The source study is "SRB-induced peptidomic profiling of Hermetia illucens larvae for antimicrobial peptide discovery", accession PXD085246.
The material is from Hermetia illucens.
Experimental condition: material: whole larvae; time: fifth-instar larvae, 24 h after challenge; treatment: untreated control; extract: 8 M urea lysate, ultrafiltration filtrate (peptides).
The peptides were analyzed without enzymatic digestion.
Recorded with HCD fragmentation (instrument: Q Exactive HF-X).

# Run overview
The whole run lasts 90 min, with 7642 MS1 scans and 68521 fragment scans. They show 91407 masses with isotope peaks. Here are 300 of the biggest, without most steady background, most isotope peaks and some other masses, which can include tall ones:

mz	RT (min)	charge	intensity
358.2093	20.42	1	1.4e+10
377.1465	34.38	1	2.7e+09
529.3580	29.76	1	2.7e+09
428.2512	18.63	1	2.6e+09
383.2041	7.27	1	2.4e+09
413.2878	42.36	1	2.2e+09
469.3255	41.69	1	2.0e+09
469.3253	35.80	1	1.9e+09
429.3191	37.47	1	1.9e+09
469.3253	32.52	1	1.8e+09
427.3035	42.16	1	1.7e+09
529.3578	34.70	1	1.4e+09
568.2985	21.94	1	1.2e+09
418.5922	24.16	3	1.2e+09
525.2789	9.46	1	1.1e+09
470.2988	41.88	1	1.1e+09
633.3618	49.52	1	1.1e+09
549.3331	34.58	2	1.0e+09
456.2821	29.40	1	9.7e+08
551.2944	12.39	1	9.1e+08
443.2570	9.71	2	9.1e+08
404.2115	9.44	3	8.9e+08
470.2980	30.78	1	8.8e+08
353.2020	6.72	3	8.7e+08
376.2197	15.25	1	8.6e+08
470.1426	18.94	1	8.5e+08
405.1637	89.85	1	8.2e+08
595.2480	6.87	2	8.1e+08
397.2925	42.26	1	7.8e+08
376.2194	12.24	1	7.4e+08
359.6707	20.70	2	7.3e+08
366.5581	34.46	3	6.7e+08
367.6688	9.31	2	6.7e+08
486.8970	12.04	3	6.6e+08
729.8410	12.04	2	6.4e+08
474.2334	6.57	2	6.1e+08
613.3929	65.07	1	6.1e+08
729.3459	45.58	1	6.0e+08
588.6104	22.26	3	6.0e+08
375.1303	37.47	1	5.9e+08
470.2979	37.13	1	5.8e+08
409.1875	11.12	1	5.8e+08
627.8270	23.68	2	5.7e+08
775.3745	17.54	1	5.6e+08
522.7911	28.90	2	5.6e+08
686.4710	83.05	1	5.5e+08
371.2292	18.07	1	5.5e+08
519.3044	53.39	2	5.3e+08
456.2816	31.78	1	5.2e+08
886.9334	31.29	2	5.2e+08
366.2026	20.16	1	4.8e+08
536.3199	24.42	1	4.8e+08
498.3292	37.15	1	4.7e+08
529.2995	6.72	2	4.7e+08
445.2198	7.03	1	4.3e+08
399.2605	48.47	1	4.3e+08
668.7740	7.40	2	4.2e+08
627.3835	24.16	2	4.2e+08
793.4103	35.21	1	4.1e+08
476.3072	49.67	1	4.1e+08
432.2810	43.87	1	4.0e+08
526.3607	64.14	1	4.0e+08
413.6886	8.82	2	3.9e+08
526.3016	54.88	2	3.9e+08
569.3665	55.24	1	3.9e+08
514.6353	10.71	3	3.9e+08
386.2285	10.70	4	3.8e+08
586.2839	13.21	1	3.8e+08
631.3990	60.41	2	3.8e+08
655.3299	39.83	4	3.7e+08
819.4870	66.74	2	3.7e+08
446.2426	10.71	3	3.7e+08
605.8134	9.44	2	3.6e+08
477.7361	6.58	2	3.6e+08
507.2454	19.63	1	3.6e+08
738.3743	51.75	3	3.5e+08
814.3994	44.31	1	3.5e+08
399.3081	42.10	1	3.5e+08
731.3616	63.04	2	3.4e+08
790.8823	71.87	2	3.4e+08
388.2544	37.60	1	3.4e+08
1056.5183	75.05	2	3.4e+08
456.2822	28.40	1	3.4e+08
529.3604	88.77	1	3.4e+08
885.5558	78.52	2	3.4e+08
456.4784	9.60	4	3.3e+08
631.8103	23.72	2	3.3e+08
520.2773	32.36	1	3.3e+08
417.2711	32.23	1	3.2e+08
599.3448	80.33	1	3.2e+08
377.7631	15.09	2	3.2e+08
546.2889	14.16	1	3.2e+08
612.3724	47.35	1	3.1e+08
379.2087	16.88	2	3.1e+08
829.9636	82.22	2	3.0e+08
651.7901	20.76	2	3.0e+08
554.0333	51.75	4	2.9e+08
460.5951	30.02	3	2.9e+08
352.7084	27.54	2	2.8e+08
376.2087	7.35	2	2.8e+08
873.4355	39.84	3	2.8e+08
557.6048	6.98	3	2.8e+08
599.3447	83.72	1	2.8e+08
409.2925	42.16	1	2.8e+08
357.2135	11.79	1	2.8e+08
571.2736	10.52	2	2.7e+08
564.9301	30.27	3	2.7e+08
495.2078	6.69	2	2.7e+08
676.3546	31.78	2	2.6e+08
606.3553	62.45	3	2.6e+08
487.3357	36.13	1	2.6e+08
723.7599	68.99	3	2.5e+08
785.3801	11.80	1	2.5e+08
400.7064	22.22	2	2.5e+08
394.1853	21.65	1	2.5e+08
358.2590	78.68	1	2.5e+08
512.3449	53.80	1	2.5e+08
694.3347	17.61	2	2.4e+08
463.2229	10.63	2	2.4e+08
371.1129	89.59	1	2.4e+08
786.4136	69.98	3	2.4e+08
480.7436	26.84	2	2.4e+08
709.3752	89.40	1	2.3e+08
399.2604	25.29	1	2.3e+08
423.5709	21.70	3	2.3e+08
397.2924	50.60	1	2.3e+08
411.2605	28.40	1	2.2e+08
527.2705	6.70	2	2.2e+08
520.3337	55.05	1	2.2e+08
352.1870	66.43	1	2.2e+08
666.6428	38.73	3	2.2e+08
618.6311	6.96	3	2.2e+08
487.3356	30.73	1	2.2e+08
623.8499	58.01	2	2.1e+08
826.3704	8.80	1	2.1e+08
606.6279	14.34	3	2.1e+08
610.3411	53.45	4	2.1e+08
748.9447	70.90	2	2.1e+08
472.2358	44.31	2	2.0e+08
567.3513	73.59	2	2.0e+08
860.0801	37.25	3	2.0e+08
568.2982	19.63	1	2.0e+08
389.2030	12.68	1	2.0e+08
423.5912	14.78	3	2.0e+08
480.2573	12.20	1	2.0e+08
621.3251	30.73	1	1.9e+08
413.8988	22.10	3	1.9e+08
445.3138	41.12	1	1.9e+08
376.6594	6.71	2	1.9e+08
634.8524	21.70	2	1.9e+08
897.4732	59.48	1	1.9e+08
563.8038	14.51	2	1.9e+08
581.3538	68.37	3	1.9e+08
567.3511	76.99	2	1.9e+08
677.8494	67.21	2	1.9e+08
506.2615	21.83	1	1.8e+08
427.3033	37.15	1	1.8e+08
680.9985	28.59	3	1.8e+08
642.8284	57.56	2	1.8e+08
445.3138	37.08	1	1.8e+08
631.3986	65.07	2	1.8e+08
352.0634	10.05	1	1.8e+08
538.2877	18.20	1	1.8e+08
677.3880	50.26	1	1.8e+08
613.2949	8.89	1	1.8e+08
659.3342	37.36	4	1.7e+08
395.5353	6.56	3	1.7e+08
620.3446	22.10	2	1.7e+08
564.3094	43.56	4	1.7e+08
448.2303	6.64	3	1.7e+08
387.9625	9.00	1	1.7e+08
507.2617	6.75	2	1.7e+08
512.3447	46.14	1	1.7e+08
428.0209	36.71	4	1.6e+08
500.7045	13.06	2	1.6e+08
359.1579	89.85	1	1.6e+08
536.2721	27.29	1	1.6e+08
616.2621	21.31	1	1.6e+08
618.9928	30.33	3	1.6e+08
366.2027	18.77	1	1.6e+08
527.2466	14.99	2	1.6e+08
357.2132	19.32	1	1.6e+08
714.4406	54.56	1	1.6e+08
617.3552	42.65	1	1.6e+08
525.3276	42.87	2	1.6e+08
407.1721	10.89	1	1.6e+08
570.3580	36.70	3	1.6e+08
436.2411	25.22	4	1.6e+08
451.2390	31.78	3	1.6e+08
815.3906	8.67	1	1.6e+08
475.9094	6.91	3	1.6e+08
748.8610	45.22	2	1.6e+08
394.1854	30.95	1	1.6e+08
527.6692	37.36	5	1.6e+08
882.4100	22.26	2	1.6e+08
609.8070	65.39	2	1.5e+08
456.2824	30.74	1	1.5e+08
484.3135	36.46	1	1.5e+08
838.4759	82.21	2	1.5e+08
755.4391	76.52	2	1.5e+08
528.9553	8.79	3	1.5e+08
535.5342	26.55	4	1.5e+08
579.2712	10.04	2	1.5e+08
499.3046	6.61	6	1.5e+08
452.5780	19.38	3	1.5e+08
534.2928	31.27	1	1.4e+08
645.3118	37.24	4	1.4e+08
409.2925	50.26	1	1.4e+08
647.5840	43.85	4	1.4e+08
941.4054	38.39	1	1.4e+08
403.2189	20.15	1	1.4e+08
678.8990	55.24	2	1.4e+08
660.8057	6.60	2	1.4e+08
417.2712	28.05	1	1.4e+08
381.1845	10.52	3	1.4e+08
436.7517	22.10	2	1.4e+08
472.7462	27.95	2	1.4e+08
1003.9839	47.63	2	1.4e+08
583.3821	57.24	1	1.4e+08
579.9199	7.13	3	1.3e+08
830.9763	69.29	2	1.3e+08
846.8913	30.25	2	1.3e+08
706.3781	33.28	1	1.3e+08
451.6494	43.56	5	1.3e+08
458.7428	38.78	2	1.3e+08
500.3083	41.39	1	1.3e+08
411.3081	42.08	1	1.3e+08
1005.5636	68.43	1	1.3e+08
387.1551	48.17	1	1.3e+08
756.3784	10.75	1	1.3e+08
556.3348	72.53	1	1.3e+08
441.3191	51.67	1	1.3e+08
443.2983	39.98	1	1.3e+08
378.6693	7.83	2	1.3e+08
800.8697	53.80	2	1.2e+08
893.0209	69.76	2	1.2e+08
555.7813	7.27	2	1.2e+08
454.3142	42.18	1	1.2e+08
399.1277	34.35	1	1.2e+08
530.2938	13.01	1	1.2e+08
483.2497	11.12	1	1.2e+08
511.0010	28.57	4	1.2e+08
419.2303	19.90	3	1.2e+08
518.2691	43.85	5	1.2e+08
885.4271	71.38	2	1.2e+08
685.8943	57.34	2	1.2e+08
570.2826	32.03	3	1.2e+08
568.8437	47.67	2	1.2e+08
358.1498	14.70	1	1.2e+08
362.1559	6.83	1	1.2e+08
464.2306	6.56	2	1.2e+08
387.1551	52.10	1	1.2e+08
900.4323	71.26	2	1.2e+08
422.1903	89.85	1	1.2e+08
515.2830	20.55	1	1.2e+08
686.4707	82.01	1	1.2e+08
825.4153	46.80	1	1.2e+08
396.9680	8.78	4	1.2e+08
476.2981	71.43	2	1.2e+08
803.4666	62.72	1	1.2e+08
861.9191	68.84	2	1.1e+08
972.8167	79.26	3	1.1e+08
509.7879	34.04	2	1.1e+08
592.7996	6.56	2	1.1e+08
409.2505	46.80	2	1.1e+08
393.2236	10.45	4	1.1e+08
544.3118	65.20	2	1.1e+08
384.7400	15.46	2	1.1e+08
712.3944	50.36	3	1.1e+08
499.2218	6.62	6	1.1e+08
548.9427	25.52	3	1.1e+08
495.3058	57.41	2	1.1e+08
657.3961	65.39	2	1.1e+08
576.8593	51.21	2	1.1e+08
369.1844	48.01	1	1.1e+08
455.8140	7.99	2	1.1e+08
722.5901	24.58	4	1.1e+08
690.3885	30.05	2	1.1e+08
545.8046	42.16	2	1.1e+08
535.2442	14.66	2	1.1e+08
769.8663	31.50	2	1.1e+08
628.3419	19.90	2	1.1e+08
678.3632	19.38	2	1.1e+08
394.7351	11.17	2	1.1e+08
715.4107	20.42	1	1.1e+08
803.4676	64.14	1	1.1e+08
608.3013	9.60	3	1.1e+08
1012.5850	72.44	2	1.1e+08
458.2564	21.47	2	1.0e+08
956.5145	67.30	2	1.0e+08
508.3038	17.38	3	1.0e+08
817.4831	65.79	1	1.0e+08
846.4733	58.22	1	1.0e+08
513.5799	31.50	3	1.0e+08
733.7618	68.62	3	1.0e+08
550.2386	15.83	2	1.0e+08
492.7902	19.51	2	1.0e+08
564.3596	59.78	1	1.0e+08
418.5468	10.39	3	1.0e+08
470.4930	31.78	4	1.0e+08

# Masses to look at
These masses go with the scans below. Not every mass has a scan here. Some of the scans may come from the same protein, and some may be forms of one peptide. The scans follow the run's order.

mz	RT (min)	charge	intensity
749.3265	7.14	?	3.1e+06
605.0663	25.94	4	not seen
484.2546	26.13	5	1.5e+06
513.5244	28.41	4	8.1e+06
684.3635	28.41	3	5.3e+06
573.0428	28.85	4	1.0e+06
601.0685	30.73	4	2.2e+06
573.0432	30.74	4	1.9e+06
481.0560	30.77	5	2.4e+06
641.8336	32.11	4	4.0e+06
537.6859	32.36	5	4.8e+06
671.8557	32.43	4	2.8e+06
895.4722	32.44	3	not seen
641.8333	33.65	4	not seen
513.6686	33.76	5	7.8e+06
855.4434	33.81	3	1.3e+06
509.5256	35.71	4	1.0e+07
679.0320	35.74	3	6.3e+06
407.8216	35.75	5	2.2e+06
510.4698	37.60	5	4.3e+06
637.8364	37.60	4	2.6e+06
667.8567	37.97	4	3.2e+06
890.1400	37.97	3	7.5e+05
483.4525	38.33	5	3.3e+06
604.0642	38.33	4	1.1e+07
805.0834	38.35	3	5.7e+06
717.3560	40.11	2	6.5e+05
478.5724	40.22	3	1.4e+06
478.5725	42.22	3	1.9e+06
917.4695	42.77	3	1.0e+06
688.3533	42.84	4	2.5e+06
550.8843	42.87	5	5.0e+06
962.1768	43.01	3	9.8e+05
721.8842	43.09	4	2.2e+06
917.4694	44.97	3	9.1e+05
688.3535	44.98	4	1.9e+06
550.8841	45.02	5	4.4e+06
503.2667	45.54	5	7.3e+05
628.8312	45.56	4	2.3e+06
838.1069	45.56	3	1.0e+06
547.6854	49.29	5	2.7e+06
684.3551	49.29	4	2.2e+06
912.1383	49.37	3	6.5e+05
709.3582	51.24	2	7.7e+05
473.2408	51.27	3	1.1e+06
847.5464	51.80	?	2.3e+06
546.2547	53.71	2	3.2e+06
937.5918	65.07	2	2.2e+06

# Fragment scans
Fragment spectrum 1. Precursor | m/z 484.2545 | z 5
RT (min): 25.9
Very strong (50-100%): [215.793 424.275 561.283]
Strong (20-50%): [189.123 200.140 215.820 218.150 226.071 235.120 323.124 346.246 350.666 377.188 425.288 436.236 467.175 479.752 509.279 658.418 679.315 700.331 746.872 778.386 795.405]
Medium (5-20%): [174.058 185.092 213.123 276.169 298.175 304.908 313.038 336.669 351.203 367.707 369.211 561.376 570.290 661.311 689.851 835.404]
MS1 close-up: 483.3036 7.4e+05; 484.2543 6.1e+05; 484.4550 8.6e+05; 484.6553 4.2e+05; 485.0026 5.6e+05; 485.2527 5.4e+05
Fragment annotation: 218.15 y2 +AK | 346.25 y3 +K | 561.38 y5 +SK | 658.42 y6 +P | 174.06 b1 +(+42.01)-M | 700.33 b5 | 350.67 b5 2+ | 200.14 y2-H2O | 795.41 b6-H2O
Proposed peptide: (+42.01)-MFKNHLEM(+15.99)IGRNETPSKKAK, probable
From: Myofilin (HERILL_LOCUS15006, A0A7R8V4S6)

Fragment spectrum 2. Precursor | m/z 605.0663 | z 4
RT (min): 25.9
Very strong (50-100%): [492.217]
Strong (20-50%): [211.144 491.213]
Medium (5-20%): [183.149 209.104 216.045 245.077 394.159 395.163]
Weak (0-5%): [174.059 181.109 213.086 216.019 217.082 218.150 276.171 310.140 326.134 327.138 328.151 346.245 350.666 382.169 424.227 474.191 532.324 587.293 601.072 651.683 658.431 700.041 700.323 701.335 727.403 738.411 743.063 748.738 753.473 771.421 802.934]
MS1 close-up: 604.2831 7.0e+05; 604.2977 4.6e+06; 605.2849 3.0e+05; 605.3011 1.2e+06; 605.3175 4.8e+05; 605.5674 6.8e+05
Same neutral mass as scan 1, at another charge and at about the same time. Recurring here: that scan's b1, b5, b5 2+, y2, y3 and y6.
Fragment annotation: 218.15 y2 +AK | 346.25 y3 +K | 658.43 y6 +PSK | 738.41 y13 2+ | 802.93 y14 2+ +E | 748.74 y19 3+ | 174.06 b1 +(+42.01)-M | 700.32 b5 | 350.67 b5 2+
Proposed peptide: (+42.01)-MFKNHLEM(+15.99)IGRNETPSKKAK, probable
From: Myofilin (HERILL_LOCUS15006, A0A7R8V4S6)

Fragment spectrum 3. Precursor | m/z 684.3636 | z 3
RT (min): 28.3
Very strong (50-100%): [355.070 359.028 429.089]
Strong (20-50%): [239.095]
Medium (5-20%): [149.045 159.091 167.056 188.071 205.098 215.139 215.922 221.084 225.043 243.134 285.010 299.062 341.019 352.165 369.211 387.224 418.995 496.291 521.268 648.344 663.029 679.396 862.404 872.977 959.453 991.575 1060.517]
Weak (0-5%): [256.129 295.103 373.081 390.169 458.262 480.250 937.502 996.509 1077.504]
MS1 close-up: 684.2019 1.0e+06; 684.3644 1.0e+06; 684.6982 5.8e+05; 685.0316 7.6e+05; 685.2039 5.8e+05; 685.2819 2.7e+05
Fragment annotation: 205.10 y1 +W | 352.17 y2 +F | 679.40 y5 +KAK | 991.58 y8 +PSK | 496.29 y8 2+ | 243.13 b2 +LE | 390.17 b3 +M(+15.99) | 959.45 b8 | 1060.52 b9 +T | 996.51 b9-CH4SO | 215.14 a2 | 663.03 parent-CH4SO 3+ | 159.09 Imm-W
Proposed peptide: LEM(+15.99)IGRNETPSKKAKFW, probable
From: Myofilin (HERILL_LOCUS15006, A0A7R8V4S6)

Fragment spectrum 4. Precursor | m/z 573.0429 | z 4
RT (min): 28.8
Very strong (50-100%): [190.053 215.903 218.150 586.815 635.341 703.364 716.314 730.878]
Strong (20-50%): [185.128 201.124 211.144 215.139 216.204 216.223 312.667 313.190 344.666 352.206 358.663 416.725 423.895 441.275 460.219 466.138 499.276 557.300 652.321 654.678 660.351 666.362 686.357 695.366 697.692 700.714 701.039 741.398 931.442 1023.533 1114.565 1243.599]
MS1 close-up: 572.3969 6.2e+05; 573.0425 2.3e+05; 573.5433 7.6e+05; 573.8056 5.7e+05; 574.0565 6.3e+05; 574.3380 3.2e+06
Fragment annotation: 218.15 y2 +KA | 666.36 y12 2+ | 730.88 y13 2+ +E | 700.71 y18 3+ | 190.05 b1 +(+42.01)-M(+15.99) | 716.31 b5 | 358.66 b5 2+ | 201.12 y2-NH3 | 652.32 b5-CH4SO | 313.19 int(PSK)
Proposed peptide: (+42.01)-M(+15.99)FKNHLEMIGRNETPSKKA, probable
From: Myofilin (HERILL_LOCUS15006, A0A7R8V4S6)

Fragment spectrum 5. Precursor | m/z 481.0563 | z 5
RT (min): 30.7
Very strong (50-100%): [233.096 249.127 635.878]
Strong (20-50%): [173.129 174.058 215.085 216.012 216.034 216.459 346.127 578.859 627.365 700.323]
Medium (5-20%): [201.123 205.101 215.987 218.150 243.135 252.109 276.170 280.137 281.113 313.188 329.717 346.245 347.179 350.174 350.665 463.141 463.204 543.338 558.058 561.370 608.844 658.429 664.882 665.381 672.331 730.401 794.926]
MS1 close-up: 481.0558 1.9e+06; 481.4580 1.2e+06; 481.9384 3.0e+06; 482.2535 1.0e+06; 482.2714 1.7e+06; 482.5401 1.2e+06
Compared with scan 2, the neutral mass is about 15.99 Da lighter. Recurring here: that scan's b1, b5, b5 2+, y2, y3 and y6. Moved by the same mass, divided by the ion's charge: scan 2's y13 2+ to 730.40, y14 2+ to 794.93.
Fragment annotation: 218.15 y2 +AK | 346.25 y3 +K | 561.37 y5 +SK | 658.43 y6 +P | 329.72 y6 2+ | 664.88 y12 2+ | 730.40 y13 2+ +M | 794.93 y14 2+ +E | 174.06 b1 +(+42.01)-M | 700.32 b5 | 350.67 b5 2+ | 201.12 y2-NH3 | 672.33 a5 | 313.19 int(PSK) | 665.38 y12 2+ isotope
Proposed peptide: (+42.01)-MFKNHLEMIGRNETPSKKAK, probable
From: Myofilin (HERILL_LOCUS15006, A0A7R8V4S6)

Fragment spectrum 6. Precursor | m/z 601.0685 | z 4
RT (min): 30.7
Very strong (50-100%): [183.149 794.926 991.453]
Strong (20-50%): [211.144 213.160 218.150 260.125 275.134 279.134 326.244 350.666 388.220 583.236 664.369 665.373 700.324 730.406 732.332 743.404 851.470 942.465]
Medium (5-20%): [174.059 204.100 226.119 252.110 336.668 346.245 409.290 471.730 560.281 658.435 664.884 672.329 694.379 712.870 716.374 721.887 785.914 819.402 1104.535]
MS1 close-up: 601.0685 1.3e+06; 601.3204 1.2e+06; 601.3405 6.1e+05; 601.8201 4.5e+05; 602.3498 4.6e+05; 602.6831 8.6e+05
The same neutral mass as scan 5, at another charge and at about the same time. Recurring here: scan 5's b1, b5, b5 2+, y2, y3, y12 2+, y13 2+ and y14 2+.
Fragment annotation: 218.15 y2 +AK | 346.25 y3 +K | 664.88 y12 2+ | 730.41 y13 2+ +M | 794.93 y14 2+ +E | 851.47 y15 2+ +L | 694.38 y18 3+ +KNH | 743.40 y19 3+ +F | 174.06 b1 +(+42.01)-M | 700.32 b5 | 350.67 b5 2+ | 471.73 b7 2+ +LE | 721.89 y13-NH3 2+ | 785.91 y14-H2O 2+ | 672.33 a5
Proposed peptide: (+42.01)-MFKNHLEMIGRNETPSKKAK, probable
From: Myofilin (HERILL_LOCUS15006, A0A7R8V4S6)

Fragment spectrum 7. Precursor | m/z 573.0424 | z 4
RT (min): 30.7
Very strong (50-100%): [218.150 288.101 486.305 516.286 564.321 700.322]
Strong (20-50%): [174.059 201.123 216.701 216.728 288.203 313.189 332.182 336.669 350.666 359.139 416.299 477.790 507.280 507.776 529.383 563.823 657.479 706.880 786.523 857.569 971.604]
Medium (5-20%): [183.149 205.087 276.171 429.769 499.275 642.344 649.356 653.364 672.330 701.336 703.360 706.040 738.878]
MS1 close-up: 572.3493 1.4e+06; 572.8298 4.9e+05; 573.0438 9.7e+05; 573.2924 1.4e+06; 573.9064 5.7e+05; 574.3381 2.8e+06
Relative to scan 2, the neutral mass is about 128.10 Da lighter. Shared peaks include that scan's b1, b5 and b5 2+. Moved by the same mass, divided by the ion's charge: that scan's y3 to 218.15 (y2 here), y14 2+ to 738.88 (y13 2+ here), y19 3+ to 706.04 (y18 3+ here).
Fragment annotation: 218.15 y2 +KA | 738.88 y13 2+ | 706.04 y18 3+ | 174.06 b1 +(+42.01)-M | 700.32 b5 | 350.67 b5 2+ | 201.12 y2-NH3 | 706.88 y13-CH4SO 2+ | 672.33 a5 | 313.19 int(PSK)
Proposed peptide: (+42.01)-MFKNHLEM(+15.99)IGRNETPSKKA, uncertain
From: Myofilin (HERILL_LOCUS15006, A0A7R8V4S6), if the peptide is right

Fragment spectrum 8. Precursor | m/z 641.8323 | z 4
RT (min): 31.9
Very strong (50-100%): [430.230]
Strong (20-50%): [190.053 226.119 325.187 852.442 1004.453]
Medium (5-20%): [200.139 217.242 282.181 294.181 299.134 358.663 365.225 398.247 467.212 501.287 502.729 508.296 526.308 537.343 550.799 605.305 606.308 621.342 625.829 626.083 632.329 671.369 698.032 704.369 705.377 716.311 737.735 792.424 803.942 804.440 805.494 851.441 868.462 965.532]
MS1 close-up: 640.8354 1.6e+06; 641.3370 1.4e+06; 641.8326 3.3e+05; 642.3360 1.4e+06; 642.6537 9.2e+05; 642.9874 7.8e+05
Relative to scan 4, the neutral mass is about 275.16 Da heavier. Shared peaks include that scan's b1 and b5 2+. Shifted by that mass, divided by the ion's charge: that scan's y12 2+ to 803.94 (y14 2+ here), y13 2+ to 868.46 (y15 2+ here), y18 3+ to 792.42 (y20 3+ here).
Fragment annotation: 294.18 y2 +KF | 805.49 y7 | 803.94 y14 2+ | 868.46 y15 2+ +E | 792.42 y20 3+ | 190.05 b1 +(+42.01)-M(+15.99) | 358.66 b5 2+ | 625.83 parent-CH4SO 4+ | 626.08 parent-CH4SO 4+ isotope | 804.44 y14 2+ isotope
Proposed peptide: (+42.01)-M(+15.99)FKNHLEMIGRNETPSKKAKF, probable
From: Myofilin (HERILL_LOCUS15006, A0A7R8V4S6)

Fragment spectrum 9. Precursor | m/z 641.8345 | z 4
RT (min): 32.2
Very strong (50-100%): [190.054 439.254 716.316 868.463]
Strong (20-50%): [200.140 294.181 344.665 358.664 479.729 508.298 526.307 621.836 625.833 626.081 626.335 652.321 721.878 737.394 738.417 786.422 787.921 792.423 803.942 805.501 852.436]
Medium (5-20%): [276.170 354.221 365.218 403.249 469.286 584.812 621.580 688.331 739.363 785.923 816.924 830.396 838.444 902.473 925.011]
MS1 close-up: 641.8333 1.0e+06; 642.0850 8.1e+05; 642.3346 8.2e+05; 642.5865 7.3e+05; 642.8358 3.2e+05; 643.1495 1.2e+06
The same precursor as scan 8 and at about the same time. Recurring here: scan 8's b1, b5 2+, y2, y7, y14 2+, y15 2+ and y20 3+.
Fragment annotation: 294.18 y2 +KF | 365.22 y3 +A | 805.50 y7 | 403.25 y7 2+ | 738.42 y13 2+ | 803.94 y14 2+ +M | 868.46 y15 2+ +E | 925.01 y16 2+ +L | 792.42 y20 3+ | 190.05 b1 +(+42.01)-M(+15.99) | 716.32 b5 | 358.66 b5 2+ | 479.73 b7 2+ +LE | 276.17 y2-H2O | 652.32 b5-CH4SO | 625.83 parent-CH4SO 4+ | 626.08 parent-CH4SO 4+ isotope | 626.34 parent-CH4SO 4+ 2nd isotope
Proposed peptide: (+42.01)-M(+15.99)FKNHLEMIGRNETPSKKAKF, probable
From: Myofilin (HERILL_LOCUS15006, A0A7R8V4S6)

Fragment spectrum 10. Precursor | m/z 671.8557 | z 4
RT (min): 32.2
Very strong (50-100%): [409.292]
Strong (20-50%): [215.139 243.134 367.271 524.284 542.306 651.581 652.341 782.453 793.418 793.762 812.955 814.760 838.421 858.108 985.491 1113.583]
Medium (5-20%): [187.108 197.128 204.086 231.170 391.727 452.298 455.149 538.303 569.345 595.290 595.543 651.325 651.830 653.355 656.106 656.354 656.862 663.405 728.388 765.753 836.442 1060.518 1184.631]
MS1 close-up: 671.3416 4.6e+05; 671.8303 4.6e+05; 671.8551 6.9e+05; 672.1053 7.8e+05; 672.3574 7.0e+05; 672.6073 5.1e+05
Compared with scan 3, this peptide measures about 633.32 Da heavier. The peaks in common include scan 3's b2 and b9. Shifted by that mass, divided by the ion's charge: that scan's y1 to 838.42 (y6 here), y2 to 985.49 (y7 here), y8 2+ to 812.96 (y13 2+ here).
Fragment annotation: 524.28 y4 | 652.34 y5 +Q | 838.42 y6 +W | 985.49 y7 +F | 1113.58 y8 +K | 1184.63 y9 +A | 656.86 y10 2+ +K | 812.96 y13 2+ +PSK | 542.31 y13 3+ | 765.75 y19 3+ | 814.76 y20 3+ +M(+15.99) | 243.13 b2 +LE | 1060.52 b9 | 215.14 a2
Proposed peptide: LEM(+15.99)IGRNETPSKKAKFWQSYVR, probable
From: Myofilin (HERILL_LOCUS15006, A0A7R8V4S6)

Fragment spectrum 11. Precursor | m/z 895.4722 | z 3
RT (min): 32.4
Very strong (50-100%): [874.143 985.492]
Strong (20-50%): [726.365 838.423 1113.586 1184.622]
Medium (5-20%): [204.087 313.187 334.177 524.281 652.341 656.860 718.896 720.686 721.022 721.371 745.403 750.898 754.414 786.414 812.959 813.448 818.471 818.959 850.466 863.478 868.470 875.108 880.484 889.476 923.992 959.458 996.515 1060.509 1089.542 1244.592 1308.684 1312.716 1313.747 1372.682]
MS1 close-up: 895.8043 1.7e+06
The same neutral mass as scan 10, at another charge and at about the same time. Shared peaks include that scan's y4, y5, y6, y7, y8, y9, y10 2+ and y13 2+.
Fragment annotation: 524.28 y4 | 652.34 y5 +Q | 838.42 y6 +W | 985.49 y7 +F | 1113.59 y8 +K | 1184.62 y9 +A | 1312.72 y10 +K | 656.86 y10 2+ | 812.96 y13 2+ +PSK | 863.48 y14 2+ +T | 959.46 b8 | 1060.51 b9 +T | 1244.59 b11 +PS | 1372.68 b12 +K | 750.90 b13 2+ +K | 786.41 b14 2+ +A | 850.47 b15 2+ +K | 923.99 b16 2+ +F | 996.52 b9-CH4SO | 1308.68 b12-CH4SO | 874.14 parent-CH4SO 3+ | 889.48 parent-H2O 3+ | 313.19 int(PSK)
Proposed peptide: LEM(+15.99)IGRNETPSKKAKFWQSYVR, probable
From: Myofilin (HERILL_LOCUS15006, A0A7R8V4S6)

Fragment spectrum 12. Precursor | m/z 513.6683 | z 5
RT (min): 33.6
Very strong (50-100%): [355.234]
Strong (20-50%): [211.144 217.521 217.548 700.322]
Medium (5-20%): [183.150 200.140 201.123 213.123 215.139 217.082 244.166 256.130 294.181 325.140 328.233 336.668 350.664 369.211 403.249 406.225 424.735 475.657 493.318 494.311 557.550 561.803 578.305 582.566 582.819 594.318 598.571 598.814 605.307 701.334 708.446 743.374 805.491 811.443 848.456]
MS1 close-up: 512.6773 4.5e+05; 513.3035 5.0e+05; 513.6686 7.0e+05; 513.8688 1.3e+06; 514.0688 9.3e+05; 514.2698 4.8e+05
Same neutral mass as scan 9, at another charge. A modification may sit on another residue here, which would move the fragments between the two sites. The peaks in common include that scan's y2, y7 and y7 2+.
Fragment annotation: 294.18 y2 +KF | 493.32 y4 +KA | 805.49 y7 +PSK | 403.25 y7 2+ | 700.32 b5 | 350.66 b5 2+
Proposed peptide: (+42.01)-MFKNHLEM(+15.99)IGRNETPSKKAKF, probable
From: Myofilin (HERILL_LOCUS15006, A0A7R8V4S6)

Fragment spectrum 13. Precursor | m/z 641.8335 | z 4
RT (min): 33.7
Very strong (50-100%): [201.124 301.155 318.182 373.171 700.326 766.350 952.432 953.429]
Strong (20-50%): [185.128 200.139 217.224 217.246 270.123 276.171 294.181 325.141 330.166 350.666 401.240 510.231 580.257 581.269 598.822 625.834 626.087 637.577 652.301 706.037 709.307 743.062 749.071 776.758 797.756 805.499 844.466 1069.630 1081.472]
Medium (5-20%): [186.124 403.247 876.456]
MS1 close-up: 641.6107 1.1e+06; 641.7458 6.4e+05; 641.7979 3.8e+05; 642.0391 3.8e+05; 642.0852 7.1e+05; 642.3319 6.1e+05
The same neutral mass as scan 12, at another charge and at about the same time. Shared peaks include scan 12's b5, b5 2+, y2, y7 and y7 2+.
Fragment annotation: 294.18 y2 +KF | 805.50 y7 | 403.25 y7 2+ | 876.46 y15 2+ | 706.04 y18 3+ +NHL | 797.76 y20 3+ +FK | 700.33 b5 | 350.67 b5 2+ | 276.17 y2-H2O | 625.83 parent-CH4SO 4+ | 637.58 parent-NH3 4+ | 626.09 parent-CH4SO 4+ isotope
Proposed peptide: (+42.01)-MFKNHLEM(+15.99)IGRNETPSKKAKF, probable
From: Myofilin (HERILL_LOCUS15006, A0A7R8V4S6)

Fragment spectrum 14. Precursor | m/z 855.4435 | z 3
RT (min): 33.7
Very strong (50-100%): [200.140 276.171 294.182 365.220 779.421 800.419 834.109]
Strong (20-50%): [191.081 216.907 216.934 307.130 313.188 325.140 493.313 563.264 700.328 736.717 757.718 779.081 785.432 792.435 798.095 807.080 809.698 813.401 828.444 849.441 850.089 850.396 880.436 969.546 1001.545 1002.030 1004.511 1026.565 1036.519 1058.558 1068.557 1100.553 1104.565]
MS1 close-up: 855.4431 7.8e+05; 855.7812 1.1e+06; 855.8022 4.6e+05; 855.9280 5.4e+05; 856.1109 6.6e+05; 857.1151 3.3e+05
Same neutral mass as scan 12, at another charge and at about the same time. Shared peaks include scan 12's b5, y2 and y4.
Fragment annotation: 294.18 y2 +KF | 365.22 y3 +A | 493.31 y4 +K | 1001.55 y17 2+ | 1058.56 y18 2+ +N | 563.26 b4 | 700.33 b5 +H | 813.40 b6 +L | 1036.52 b17 2+ | 1100.55 b18 2+ +K | 276.17 y2-H2O | 834.11 parent-CH4SO 3+ | 849.44 parent-H2O 3+ | 313.19 int(PSK)
Proposed peptide: (+42.01)-MFKNHLEM(+15.99)IGRNETPSKKAKF, probable
From: Myofilin (HERILL_LOCUS15006, A0A7R8V4S6)

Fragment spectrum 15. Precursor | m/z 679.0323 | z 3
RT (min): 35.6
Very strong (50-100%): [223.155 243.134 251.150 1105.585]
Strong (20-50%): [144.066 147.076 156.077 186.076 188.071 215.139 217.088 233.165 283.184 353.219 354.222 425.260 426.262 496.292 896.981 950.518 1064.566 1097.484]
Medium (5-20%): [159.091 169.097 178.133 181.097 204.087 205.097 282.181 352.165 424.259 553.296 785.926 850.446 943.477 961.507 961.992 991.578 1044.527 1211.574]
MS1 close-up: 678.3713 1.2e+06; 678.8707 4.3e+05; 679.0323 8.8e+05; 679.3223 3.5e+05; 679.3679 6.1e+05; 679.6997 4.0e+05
Compared with scan 3, the neutral mass is about 15.99 Da lighter. Recurring here: scan 3's b2, y1, y2, y8 and y8 2+. Shifted by that mass: that scan's b8 to 943.48, b9 to 1044.53.
Fragment annotation: 205.10 y1 +W | 352.17 y2 +F | 991.58 y8 | 496.29 y8 2+ | 896.98 y15 2+ | 961.51 y16 2+ +E | 243.13 b2 +LE | 943.48 b8 | 1044.53 b9 +T | 1211.57 b11-NH3 | 215.14 a2 | 159.09 Imm-W
Proposed peptide: LEMIGRNETPSKKAKFW, probable
From: Myofilin (HERILL_LOCUS15006, A0A7R8V4S6)

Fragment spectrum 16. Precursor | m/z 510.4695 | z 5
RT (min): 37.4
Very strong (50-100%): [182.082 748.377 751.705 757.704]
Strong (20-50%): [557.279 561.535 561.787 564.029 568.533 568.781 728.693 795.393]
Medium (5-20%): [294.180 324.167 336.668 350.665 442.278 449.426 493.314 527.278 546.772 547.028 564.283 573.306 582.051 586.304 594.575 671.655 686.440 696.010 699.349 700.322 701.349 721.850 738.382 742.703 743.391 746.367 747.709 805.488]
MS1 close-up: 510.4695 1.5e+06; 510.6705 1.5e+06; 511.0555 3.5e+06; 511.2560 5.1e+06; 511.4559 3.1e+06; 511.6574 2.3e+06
Relative to scan 8, the neutral mass is about 15.99 Da lighter. The peaks in common include that scan's y2 and y7. Moved by the same mass, divided by the ion's charge: scan 8's b5 2+ to 350.67.
Fragment annotation: 294.18 y2 +KF | 493.31 y4 +KA | 805.49 y7 +PSK | 743.39 y19 3+ | 700.32 b5 | 350.67 b5 2+ | 728.69 b18 3+ | 795.39 b6-H2O | 748.38 b12-H2O 2+
Proposed peptide: (+42.01)-MFKNHLEMIGRNETPSKKAKF, probable
From: Myofilin (HERILL_LOCUS15006, A0A7R8V4S6)

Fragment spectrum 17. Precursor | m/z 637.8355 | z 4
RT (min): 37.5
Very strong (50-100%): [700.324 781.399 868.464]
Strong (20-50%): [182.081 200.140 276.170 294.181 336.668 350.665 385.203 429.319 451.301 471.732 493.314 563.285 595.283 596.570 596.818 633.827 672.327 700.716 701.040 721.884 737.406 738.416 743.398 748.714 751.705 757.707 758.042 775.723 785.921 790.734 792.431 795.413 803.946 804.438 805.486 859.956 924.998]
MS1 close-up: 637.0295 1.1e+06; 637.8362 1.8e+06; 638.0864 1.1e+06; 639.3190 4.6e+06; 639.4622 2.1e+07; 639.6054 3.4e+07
Same neutral mass as scan 16, at another charge and at about the same time. The peaks in common include scan 16's b5, b5 2+, y2, y4, y7 and y19 3+.
Fragment annotation: 294.18 y2 +KF | 493.31 y4 +KA | 805.49 y7 +PSK | 738.42 y13 2+ | 803.95 y14 2+ +M | 868.46 y15 2+ +E | 925.00 y16 2+ +L | 700.72 y18 3+ +NH | 743.40 y19 3+ +K | 792.43 y20 3+ +F | 700.32 b5 | 350.67 b5 2+ | 471.73 b7 2+ +LE | 276.17 y2-H2O | 795.41 y14-NH3 2+ | 859.96 y15-NH3 2+ | 672.33 a5
Proposed peptide: (+42.01)-MFKNHLEMIGRNETPSKKAKF, secure
From: Myofilin (HERILL_LOCUS15006, A0A7R8V4S6)

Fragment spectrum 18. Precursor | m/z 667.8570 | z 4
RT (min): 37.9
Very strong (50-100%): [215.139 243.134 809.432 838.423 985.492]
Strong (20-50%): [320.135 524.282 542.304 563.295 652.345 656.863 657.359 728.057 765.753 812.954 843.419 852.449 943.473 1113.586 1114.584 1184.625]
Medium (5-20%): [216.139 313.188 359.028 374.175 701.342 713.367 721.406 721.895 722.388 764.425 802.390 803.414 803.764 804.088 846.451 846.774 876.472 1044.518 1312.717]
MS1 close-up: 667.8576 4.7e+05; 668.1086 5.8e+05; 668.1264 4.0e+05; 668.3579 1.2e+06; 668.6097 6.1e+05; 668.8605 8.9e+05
Relative to scan 10, this peptide measures about 15.99 Da lighter. The peaks in common include scan 10's y6, y7, y8, y9, y10 2+, y13 2+, y13 3+ and y19 3+. Moved by the same mass, divided by the ion's charge: scan 10's b9 to 1044.52, y20 3+ to 809.43.
Fragment annotation: 524.28 y4 | 652.35 y5 +Q | 838.42 y6 +W | 985.49 y7 +F | 1113.59 y8 +K | 1184.63 y9 +A | 1312.72 y10 +K | 656.86 y10 2+ | 764.43 y12 2+ +SK | 812.95 y13 2+ +P | 542.30 y13 3+ | 728.06 y18 3+ | 765.75 y19 3+ +I | 809.43 y20 3+ +M | 852.45 y21 3+ +E | 243.13 b2 +LE | 374.18 b3 +M | 943.47 b8 | 1044.52 b9 +T | 215.14 a2 | 313.19 int(PSK) | 657.36 y10 2+ isotope | 1114.58 y8 isotope
Proposed peptide: LEMIGRNETPSKKAKFWQSYVR, secure
From: Myofilin (HERILL_LOCUS15006, A0A7R8V4S6)

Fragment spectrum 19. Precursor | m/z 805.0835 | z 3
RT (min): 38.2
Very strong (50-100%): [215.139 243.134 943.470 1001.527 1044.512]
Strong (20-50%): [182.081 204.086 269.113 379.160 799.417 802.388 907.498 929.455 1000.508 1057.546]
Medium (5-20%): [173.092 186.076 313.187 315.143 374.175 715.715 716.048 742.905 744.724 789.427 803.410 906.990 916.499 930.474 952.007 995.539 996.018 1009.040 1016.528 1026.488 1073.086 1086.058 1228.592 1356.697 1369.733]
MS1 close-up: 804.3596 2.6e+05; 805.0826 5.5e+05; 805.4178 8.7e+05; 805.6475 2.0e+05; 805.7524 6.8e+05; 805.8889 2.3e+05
Relative to scan 18, the neutral mass is about 255.17 Da lighter. Shared peaks include scan 18's b2, b3, b8 and b9. Shifted by that mass: scan 18's y4 to 269.11 (y2 here), y9 to 929.46 (y7 here), y10 to 1057.55 (y8 here).
Fragment annotation: 182.08 y1 +Y | 269.11 y2 +S | 929.46 y7 | 1057.55 y8 +K | 1369.73 y11 +PSK | 1086.06 y18 2+ | 243.13 b2 +LE | 374.18 b3 +M | 943.47 b8 | 1044.51 b9 +T | 1228.59 b11 +PS | 1356.70 b12 +K | 742.91 b13 2+ +K | 1009.04 b17 2+ | 1073.09 b18 2+ +Q | 379.16 y3-H2O | 906.99 b16-H2O 2+ | 907.50 b16-NH3 2+ | 215.14 a2 | 799.42 parent-NH3 3+ | 313.19 int(PSK) | 315.14 int(WQ)
Proposed peptide: LEMIGRNETPSKKAKFWQSY, secure
From: Myofilin (HERILL_LOCUS15006, A0A7R8V4S6)

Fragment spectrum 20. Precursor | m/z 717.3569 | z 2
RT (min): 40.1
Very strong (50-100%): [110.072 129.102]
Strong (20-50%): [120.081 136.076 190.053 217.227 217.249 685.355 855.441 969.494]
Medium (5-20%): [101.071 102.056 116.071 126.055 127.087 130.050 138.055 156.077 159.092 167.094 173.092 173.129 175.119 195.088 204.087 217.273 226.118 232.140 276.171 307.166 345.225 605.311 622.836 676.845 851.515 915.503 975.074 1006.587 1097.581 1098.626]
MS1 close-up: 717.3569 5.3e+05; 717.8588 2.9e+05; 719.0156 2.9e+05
Fragment annotation: 175.12 y1 +R | 232.14 y2 +G | 345.23 y3 +I | 605.31 y5 +EM | 855.44 y7 +HL | 969.49 y8 +N | 1097.58 y9 +K | 622.84 y10 2+ +F | 190.05 b1 +(+42.01)-M(+15.99) | 685.36 parent-CH4SO 2+ | 102.06 Imm-E | 110.07 Imm-H | 120.08 Imm-F
Proposed peptide: (+42.01)-M(+15.99)FKNHLEMIGR, secure
From: Myofilin (HERILL_LOCUS15006, A0A7R8V4S6)

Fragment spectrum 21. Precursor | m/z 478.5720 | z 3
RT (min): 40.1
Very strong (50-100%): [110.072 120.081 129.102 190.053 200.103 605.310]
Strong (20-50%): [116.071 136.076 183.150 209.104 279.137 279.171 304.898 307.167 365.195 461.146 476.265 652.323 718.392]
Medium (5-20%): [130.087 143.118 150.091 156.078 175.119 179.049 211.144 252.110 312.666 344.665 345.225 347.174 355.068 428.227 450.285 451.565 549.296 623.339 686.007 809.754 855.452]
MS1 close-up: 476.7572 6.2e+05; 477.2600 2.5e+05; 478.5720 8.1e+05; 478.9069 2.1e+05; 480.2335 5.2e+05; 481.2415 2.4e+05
The same neutral mass as scan 20, at another charge and at about the same time. Recurring here: scan 20's b1, y1, y3, y5 and y7.
Fragment annotation: 175.12 y1 +R | 345.23 y3 +IG | 476.27 y4 +M | 605.31 y5 +E | 718.39 y6 +L | 855.45 y7 +H | 428.23 y7 2+ | 549.30 y9 2+ +KN | 190.05 b1 +(+42.01)-M(+15.99) | 652.32 b5-CH4SO | 252.11 int(NH) | 365.20 int(NHL) | 110.07 Imm-H | 120.08 Imm-F
Proposed peptide: (+42.01)-M(+15.99)FKNHLEMIGR, secure
From: Myofilin (HERILL_LOCUS15006, A0A7R8V4S6)

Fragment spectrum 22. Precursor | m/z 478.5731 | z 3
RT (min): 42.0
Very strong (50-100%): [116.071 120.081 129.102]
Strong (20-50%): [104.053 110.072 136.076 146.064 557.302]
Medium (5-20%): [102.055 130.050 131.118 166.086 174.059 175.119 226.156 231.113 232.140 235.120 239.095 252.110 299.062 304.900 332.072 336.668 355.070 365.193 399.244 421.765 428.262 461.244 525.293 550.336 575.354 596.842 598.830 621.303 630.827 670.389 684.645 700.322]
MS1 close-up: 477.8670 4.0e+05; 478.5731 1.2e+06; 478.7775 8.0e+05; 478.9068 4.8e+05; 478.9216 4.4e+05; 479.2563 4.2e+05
Fragment annotation: 175.12 y1 +R | 232.14 y2 +G | 621.30 y5 +EM(+15.99)I | 557.30 y9 2+ | 630.83 y10 2+ +F | 174.06 b1 +(+42.01)-M | 700.32 b5 | 428.26 y4-CH4SO | 670.39 y6-CH4SO | 525.29 y9-CH4SO 2+ | 598.83 y10-CH4SO 2+ | 146.06 a1 | 365.19 int(NHL) | 102.06 Imm-E | 104.05 Imm-M | 110.07 Imm-H | 120.08 Imm-F
Proposed peptide: (+42.01)-MFKNHLEM(+15.99)IGR, secure
From: Myofilin (HERILL_LOCUS15006, A0A7R8V4S6)

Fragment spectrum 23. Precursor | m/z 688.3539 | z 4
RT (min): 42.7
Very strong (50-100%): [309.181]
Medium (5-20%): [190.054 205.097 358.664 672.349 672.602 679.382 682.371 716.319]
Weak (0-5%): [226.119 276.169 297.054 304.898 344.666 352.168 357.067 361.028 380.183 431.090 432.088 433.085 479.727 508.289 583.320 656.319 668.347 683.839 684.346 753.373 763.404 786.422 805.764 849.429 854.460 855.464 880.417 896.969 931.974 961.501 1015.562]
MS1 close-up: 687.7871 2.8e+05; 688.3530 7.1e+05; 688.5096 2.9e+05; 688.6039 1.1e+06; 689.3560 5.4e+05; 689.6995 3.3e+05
Compared with scan 9, this peptide measures about 186.08 Da heavier. The peaks in common include that scan's b1, b5, b5 2+ and b7 2+. Shifted by that mass, divided by the ion's charge: scan 9's y14 2+ to 896.97 (y15 2+ here), y15 2+ to 961.50 (y16 2+ here), y20 3+ to 854.46 (y21 3+ here).
Fragment annotation: 205.10 y1 +W | 352.17 y2 +F | 668.35 y11 2+ | 896.97 y15 2+ | 961.50 y16 2+ +E | 854.46 y21 3+ | 190.05 b1 +(+42.01)-M(+15.99) | 716.32 b5 | 358.66 b5 2+ | 479.73 b7 2+ +LE | 880.42 b14 2+ | 849.43 b21 3+
Proposed peptide: (+42.01)-M(+15.99)FKNHLEMIGRNETPSKKAKFW, probable
From: Myofilin (HERILL_LOCUS15006, A0A7R8V4S6)

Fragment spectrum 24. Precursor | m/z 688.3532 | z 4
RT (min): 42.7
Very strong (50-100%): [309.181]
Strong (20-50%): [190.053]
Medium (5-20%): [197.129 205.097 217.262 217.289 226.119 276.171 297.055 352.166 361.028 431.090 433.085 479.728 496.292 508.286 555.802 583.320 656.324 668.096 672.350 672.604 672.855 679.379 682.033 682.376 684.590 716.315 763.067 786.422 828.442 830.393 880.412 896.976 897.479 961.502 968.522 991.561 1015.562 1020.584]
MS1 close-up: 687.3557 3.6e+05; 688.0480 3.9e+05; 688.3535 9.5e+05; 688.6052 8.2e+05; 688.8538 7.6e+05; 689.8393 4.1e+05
The same precursor as scan 23 and at about the same time. Recurring here: scan 23's b1, b5, b7 2+, b14 2+, y1, y2, y15 2+ and y16 2+.
Fragment annotation: 205.10 y1 +W | 352.17 y2 +F | 679.38 y5 +KAK | 991.56 y8 +PSK | 496.29 y8 2+ | 896.98 y15 2+ | 961.50 y16 2+ +E | 190.05 b1 +(+42.01)-M(+15.99) | 716.32 b5 | 479.73 b7 2+ +LE | 880.41 b14 2+ | 672.35 parent-CH4SO 4+ | 672.60 parent-CH4SO 4+ isotope | 672.86 parent-CH4SO 4+ 2nd isotope | 897.48 y15 2+ isotope
Proposed peptide: (+42.01)-M(+15.99)FKNHLEMIGRNETPSKKAKFW, probable
From: Myofilin (HERILL_LOCUS15006, A0A7R8V4S6)

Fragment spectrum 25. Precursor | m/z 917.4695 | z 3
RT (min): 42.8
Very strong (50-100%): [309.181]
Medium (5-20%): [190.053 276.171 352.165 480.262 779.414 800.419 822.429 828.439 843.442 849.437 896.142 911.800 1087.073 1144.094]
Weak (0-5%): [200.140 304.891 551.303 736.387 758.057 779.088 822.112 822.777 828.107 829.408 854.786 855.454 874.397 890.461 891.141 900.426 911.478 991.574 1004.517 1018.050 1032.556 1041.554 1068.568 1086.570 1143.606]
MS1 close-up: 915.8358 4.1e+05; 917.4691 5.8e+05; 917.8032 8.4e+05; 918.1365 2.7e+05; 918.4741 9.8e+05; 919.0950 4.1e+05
The same neutral mass as scan 24, in a different charge state and at about the same time. Shared peaks include scan 24's b1, y2 and y8.
Fragment annotation: 352.17 y2 +FW | 480.26 y3 +K | 551.30 y4 +A | 991.57 y8 | 1018.05 y17 2+ | 1086.57 y18 2+ +H | 1143.61 y19 2+ +N | 190.05 b1 +(+42.01)-M(+15.99) | 829.41 b6 | 896.14 parent-CH4SO 3+ | 911.48 parent-H2O 3+ | 911.80 parent-NH3 3+ | 1087.07 y18 2+ isotope
Proposed peptide: (+42.01)-M(+15.99)FKNHLEMIGRNETPSKKAKFW, probable
From: Myofilin (HERILL_LOCUS15006, A0A7R8V4S6)

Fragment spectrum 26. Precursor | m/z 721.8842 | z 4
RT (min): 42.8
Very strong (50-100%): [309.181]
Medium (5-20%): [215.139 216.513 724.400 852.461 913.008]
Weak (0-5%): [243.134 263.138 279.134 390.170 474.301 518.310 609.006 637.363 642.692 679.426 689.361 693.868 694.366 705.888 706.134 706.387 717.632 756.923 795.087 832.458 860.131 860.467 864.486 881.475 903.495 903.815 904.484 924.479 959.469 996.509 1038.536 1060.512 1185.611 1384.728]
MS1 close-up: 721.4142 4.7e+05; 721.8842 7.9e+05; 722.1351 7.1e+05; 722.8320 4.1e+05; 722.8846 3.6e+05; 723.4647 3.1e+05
Against scan 11, this peptide measures about 200.11 Da heavier. Recurring here: that scan's b8 and b9. Moved by the same mass: that scan's y4 to 724.40 (y6 here), y5 to 852.46 (y7 here), y6 to 1038.54 (y8 here), y7 to 1185.61 (y9 here), y9 to 1384.73 (y11 here).
Fragment annotation: 474.30 y4 | 637.36 y5 +Y | 724.40 y6 +S | 852.46 y7 +Q | 1038.54 y8 +W | 1185.61 y9 +F | 1384.73 y11 +AK | 756.92 y12 2+ +K | 864.49 y14 2+ +SK | 913.01 y15 2+ +P | 609.01 y15 3+ | 642.69 y16 3+ +T | 832.46 y21 3+ | 881.48 y22 3+ +M(+15.99) | 924.48 y23 3+ +E | 243.13 b2 +LE | 390.17 b3 +M(+15.99) | 959.47 b8 | 1060.51 b9 +T | 706.39 y6-H2O | 904.48 y15-NH3 2+ | 996.51 b9-CH4SO | 215.14 a2 | 705.89 parent-CH4SO 4+ | 717.63 parent-NH3 4+ | 706.13 parent-CH4SO 4+ isotope
Proposed peptide: LEM(+15.99)IGRNETPSKKAKFWQSYVRSL, secure
From: Myofilin (HERILL_LOCUS15006, A0A7R8V4S6)

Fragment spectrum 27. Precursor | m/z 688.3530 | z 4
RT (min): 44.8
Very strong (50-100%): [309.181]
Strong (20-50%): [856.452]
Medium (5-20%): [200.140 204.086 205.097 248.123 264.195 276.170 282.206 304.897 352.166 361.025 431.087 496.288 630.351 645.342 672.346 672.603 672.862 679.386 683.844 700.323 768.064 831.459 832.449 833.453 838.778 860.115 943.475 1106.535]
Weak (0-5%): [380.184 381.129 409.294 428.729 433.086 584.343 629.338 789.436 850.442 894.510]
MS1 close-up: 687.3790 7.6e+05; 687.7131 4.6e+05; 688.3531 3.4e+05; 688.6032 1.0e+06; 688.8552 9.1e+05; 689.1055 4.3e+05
The same precursor as scan 24, but 2 min later. A modification may sit on another residue here, which would move the fragments between the two sites. The peaks in common include scan 24's y1, y2, y5 and y8 2+.
Fragment annotation: 205.10 y1 +W | 352.17 y2 +F | 679.39 y5 +KAK | 894.51 y7 +SK | 496.29 y8 2+ +P | 831.46 y14 2+ | 768.06 y19 3+ | 700.32 b5 | 683.84 parent-H2O 4+
Proposed peptide: (+42.01)-MFKNHLEM(+15.99)IGRNETPSKKAKFW, probable
From: Myofilin (HERILL_LOCUS15006, A0A7R8V4S6)

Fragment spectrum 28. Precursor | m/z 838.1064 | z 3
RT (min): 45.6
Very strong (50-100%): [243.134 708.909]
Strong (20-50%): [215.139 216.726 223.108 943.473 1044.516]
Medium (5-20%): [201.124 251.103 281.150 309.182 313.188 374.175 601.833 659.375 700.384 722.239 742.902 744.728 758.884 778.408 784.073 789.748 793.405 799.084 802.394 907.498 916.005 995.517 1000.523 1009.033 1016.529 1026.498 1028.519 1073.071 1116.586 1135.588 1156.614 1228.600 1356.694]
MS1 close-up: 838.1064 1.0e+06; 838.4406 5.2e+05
Relative to scan 19, this peptide measures about 99.07 Da heavier. Shared peaks include that scan's b3, b8, b9, b11, b12, b13 2+, b17 2+ and b18 2+. Shifted by that mass, divided by the ion's charge: that scan's y1 to 281.15 (y2 here), y7 to 1028.52 (y8 here), y8 to 1156.61 (y9 here), y18 2+ to 1135.59 (y19 2+ here).
Fragment annotation: 281.15 y2 +YV | 1028.52 y8 | 1156.61 y9 +K | 1135.59 y19 2+ | 243.13 b2 +LE | 374.18 b3 +M | 700.38 b6 +IGR | 943.47 b8 +NE | 1044.52 b9 +T | 1228.60 b11 +PS | 1356.69 b12 +K | 742.90 b13 2+ +K | 778.41 b14 2+ +A | 916.01 b16 2+ +KF | 1009.03 b17 2+ +W | 1073.07 b18 2+ +Q | 1116.59 b19 2+ +S | 1026.50 b9-H2O | 1000.52 b17-NH3 2+ | 215.14 a2 | 223.11 int(SY-CO) | 251.10 int(SY) | 313.19 int(PSK)
Proposed peptide: LEMIGRNETPSKKAKFWQSYV, secure
From: Myofilin (HERILL_LOCUS15006, A0A7R8V4S6)

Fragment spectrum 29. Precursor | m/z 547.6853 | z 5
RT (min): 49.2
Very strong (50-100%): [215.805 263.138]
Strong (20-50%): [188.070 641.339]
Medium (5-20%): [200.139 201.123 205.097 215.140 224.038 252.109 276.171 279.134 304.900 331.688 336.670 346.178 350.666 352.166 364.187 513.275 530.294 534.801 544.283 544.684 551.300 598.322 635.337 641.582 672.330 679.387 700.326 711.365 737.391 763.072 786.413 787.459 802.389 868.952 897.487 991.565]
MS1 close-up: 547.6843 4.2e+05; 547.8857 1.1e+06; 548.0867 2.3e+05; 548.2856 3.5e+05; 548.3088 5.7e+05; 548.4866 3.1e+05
Compared with scan 27, the neutral mass is about 15.99 Da lighter. Shared peaks include scan 27's b5, y1, y2 and y5.
Fragment annotation: 205.10 y1 +W | 352.17 y2 +F | 551.30 y4 +AK | 679.39 y5 +K | 991.57 y8 +PSK | 598.32 y15 3+ | 641.34 y16 3+ +E | 700.33 b5 | 350.67 b5 2+ | 331.69 y5-NH3 2+ | 737.39 y12-H2O 2+ | 672.33 a5 | 544.28 parent-NH3 5+
Proposed peptide: (+42.01)-MFKNHLEMIGRNETPSKKAKFW, probable
From: Myofilin (HERILL_LOCUS15006, A0A7R8V4S6)

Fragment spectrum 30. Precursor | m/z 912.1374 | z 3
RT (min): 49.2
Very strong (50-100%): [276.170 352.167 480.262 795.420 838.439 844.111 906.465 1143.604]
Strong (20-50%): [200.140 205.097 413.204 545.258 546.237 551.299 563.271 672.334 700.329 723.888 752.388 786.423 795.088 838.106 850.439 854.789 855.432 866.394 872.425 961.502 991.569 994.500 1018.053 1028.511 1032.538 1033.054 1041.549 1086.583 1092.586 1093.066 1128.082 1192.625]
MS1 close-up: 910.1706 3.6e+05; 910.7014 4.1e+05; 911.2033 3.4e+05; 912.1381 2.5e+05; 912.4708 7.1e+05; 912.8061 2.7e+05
Same neutral mass as scan 29, in a different charge state and at about the same time. Recurring here: scan 29's b5, y1, y2, y4 and y8.
Fragment annotation: 205.10 y1 +W | 352.17 y2 +F | 480.26 y3 +K | 551.30 y4 +A | 991.57 y8 | 961.50 y16 2+ | 1018.05 y17 2+ +L | 1086.58 y18 2+ +H | 1143.60 y19 2+ +N | 563.27 b4 | 700.33 b5 +H | 872.43 b14 2+ | 1028.51 b17 2+ +PSK | 1128.08 b19 2+ +KA | 545.26 b4-H2O | 546.24 b4-NH3 | 672.33 a5 | 906.47 parent-NH3 3+ | 200.14 int(KA) | 276.17 int(FK)
Proposed peptide: (+42.01)-MFKNHLEMIGRNETPSKKAKFW, probable
From: Myofilin (HERILL_LOCUS15006, A0A7R8V4S6)

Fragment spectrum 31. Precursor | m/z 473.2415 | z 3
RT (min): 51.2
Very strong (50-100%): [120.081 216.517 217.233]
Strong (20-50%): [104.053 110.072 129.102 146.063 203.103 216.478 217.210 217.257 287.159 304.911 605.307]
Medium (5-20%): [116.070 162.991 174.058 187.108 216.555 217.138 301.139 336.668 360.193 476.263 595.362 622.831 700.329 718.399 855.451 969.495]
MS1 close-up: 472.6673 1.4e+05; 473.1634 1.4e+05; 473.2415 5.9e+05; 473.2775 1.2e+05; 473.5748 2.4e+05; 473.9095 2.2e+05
Compared with scan 21, this peptide measures about 15.99 Da lighter. The peaks in common include that scan's y4, y5, y6 and y7. Moved by the same mass: that scan's b1 to 174.06.
Fragment annotation: 476.26 y4 | 605.31 y5 +E | 718.40 y6 +L | 855.45 y7 +H | 969.50 y8 +N | 622.83 y10 2+ +FK | 174.06 b1 +(+42.01)-M | 700.33 b5 | 146.06 a1 | 104.05 Imm-M | 110.07 Imm-H | 120.08 Imm-F
Proposed peptide: (+42.01)-MFKNHLEMIGR, secure
From: Myofilin (HERILL_LOCUS15006, A0A7R8V4S6)

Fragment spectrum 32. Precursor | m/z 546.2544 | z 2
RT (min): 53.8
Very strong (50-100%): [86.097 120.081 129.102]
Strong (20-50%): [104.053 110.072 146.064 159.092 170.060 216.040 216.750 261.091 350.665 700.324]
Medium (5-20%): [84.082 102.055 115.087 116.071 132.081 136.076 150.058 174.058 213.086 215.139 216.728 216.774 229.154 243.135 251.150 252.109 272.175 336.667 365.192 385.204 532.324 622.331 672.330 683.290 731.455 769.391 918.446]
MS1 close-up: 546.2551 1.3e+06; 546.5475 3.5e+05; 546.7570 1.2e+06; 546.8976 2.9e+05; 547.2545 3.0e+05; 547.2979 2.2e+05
Relative to scan 31, the neutral mass is about 326.21 Da lighter. The peaks in common include that scan's b1 and b5. Moved by the same mass: scan 31's y4 to 150.06 (y1 here).
Fragment annotation: 150.06 y1 +M | 918.45 y7 | 174.06 b1 +(+42.01)-M | 700.32 b5 | 350.67 b5 2+ | 261.09 y2-H2O | 683.29 b5-NH3 | 146.06 a1 | 672.33 a5 | 215.14 int(LE-CO) | 243.14 int(LE) | 251.15 int(HL) | 252.11 int(NH) | 365.19 int(NHL) | 84.08 Imm-K-NH3 | 86.10 Imm-L/I | 102.06 Imm-E | 104.05 Imm-M | 110.07 Imm-H | 120.08 Imm-F
Proposed peptide: (+42.01)-MFKNHLEM, probable
From: Myofilin (HERILL_LOCUS15006, A0A7R8V4S6)

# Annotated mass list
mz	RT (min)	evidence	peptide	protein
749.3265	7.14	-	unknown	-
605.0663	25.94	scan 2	(+42.01)-MFKNHLEM(+15.99)IGRNETPSKKAK	Myofilin (A0A7R8V4S6)
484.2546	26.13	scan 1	(+42.01)-MFKNHLEM(+15.99)IGRNETPSKKAK	Myofilin (A0A7R8V4S6)
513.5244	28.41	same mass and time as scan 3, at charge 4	LEM(+15.99)IGRNETPSKKAKFW	Myofilin (A0A7R8V4S6)
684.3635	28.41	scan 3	LEM(+15.99)IGRNETPSKKAKFW	Myofilin (A0A7R8V4S6)
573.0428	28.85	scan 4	(+42.01)-M(+15.99)FKNHLEMIGRNETPSKKA	Myofilin (A0A7R8V4S6)
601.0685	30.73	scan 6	(+42.01)-MFKNHLEMIGRNETPSKKAK	Myofilin (A0A7R8V4S6)
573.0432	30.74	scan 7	(+42.01)-MFKNHLEM(+15.99)IGRNETPSKKA (uncertain)	Myofilin (A0A7R8V4S6), if the peptide is right
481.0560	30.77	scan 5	(+42.01)-MFKNHLEMIGRNETPSKKAK	Myofilin (A0A7R8V4S6)
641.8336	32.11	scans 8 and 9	(+42.01)-M(+15.99)FKNHLEMIGRNETPSKKAKF	Myofilin (A0A7R8V4S6)
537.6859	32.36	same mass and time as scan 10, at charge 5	LEM(+15.99)IGRNETPSKKAKFWQSYVR	Myofilin (A0A7R8V4S6)
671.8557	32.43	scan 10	LEM(+15.99)IGRNETPSKKAKFWQSYVR	Myofilin (A0A7R8V4S6)
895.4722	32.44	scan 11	LEM(+15.99)IGRNETPSKKAKFWQSYVR	Myofilin (A0A7R8V4S6)
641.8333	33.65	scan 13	(+42.01)-MFKNHLEM(+15.99)IGRNETPSKKAKF	Myofilin (A0A7R8V4S6)
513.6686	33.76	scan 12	(+42.01)-MFKNHLEM(+15.99)IGRNETPSKKAKF	Myofilin (A0A7R8V4S6)
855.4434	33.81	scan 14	(+42.01)-MFKNHLEM(+15.99)IGRNETPSKKAKF	Myofilin (A0A7R8V4S6)
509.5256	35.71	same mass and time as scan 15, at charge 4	LEMIGRNETPSKKAKFW	Myofilin (A0A7R8V4S6)
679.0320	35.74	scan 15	LEMIGRNETPSKKAKFW	Myofilin (A0A7R8V4S6)
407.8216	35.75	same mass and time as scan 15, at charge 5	LEMIGRNETPSKKAKFW	Myofilin (A0A7R8V4S6)
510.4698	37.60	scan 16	(+42.01)-MFKNHLEMIGRNETPSKKAKF	Myofilin (A0A7R8V4S6)
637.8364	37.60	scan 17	(+42.01)-MFKNHLEMIGRNETPSKKAKF	Myofilin (A0A7R8V4S6)
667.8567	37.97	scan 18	LEMIGRNETPSKKAKFWQSYVR	Myofilin (A0A7R8V4S6)
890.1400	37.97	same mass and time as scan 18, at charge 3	LEMIGRNETPSKKAKFWQSYVR	Myofilin (A0A7R8V4S6)
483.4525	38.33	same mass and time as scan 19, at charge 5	LEMIGRNETPSKKAKFWQSY	Myofilin (A0A7R8V4S6)
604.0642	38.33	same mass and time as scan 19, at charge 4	LEMIGRNETPSKKAKFWQSY	Myofilin (A0A7R8V4S6)
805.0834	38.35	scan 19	LEMIGRNETPSKKAKFWQSY	Myofilin (A0A7R8V4S6)
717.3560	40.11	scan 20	(+42.01)-M(+15.99)FKNHLEMIGR	Myofilin (A0A7R8V4S6)
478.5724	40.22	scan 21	(+42.01)-M(+15.99)FKNHLEMIGR	Myofilin (A0A7R8V4S6)
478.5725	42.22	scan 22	(+42.01)-MFKNHLEM(+15.99)IGR	Myofilin (A0A7R8V4S6)
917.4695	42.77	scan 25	(+42.01)-M(+15.99)FKNHLEMIGRNETPSKKAKFW	Myofilin (A0A7R8V4S6)
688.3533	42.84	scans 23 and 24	(+42.01)-M(+15.99)FKNHLEMIGRNETPSKKAKFW	Myofilin (A0A7R8V4S6)
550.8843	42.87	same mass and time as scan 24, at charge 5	(+42.01)-M(+15.99)FKNHLEMIGRNETPSKKAKFW	Myofilin (A0A7R8V4S6)
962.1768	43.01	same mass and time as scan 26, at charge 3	LEM(+15.99)IGRNETPSKKAKFWQSYVRSL	Myofilin (A0A7R8V4S6)
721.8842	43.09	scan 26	LEM(+15.99)IGRNETPSKKAKFWQSYVRSL	Myofilin (A0A7R8V4S6)
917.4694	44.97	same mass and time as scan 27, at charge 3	(+42.01)-MFKNHLEM(+15.99)IGRNETPSKKAKFW	Myofilin (A0A7R8V4S6)
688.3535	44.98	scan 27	(+42.01)-MFKNHLEM(+15.99)IGRNETPSKKAKFW	Myofilin (A0A7R8V4S6)
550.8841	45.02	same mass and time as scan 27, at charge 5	(+42.01)-MFKNHLEM(+15.99)IGRNETPSKKAKFW	Myofilin (A0A7R8V4S6)
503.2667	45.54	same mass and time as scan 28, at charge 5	LEMIGRNETPSKKAKFWQSYV	Myofilin (A0A7R8V4S6)
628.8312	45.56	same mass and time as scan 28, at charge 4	LEMIGRNETPSKKAKFWQSYV	Myofilin (A0A7R8V4S6)
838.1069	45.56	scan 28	LEMIGRNETPSKKAKFWQSYV	Myofilin (A0A7R8V4S6)
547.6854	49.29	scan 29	(+42.01)-MFKNHLEMIGRNETPSKKAKFW	Myofilin (A0A7R8V4S6)
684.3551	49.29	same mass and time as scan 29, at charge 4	(+42.01)-MFKNHLEMIGRNETPSKKAKFW	Myofilin (A0A7R8V4S6)
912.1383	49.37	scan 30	(+42.01)-MFKNHLEMIGRNETPSKKAKFW	Myofilin (A0A7R8V4S6)
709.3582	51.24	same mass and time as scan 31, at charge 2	(+42.01)-MFKNHLEMIGR	Myofilin (A0A7R8V4S6)
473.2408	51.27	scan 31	(+42.01)-MFKNHLEMIGR	Myofilin (A0A7R8V4S6)
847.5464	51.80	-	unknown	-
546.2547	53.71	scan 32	(+42.01)-MFKNHLEM	Myofilin (A0A7R8V4S6)
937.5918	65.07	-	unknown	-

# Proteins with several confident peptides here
- Scans 1, 2, 3, 4, 5, 6, 8, 9, 10, 11, 12, 13, 14, 15, 16, 17, 18, 19, 20, 21, 22, 23, 24, 25, 26, 27, 28, 29, 30, 31 and 32: 11 peptides of Myofilin (HERILL_LOCUS15006, A0A7R8V4S6). These scans cover residues 1-29 of its 345 residues. Scan 7 may belong here too.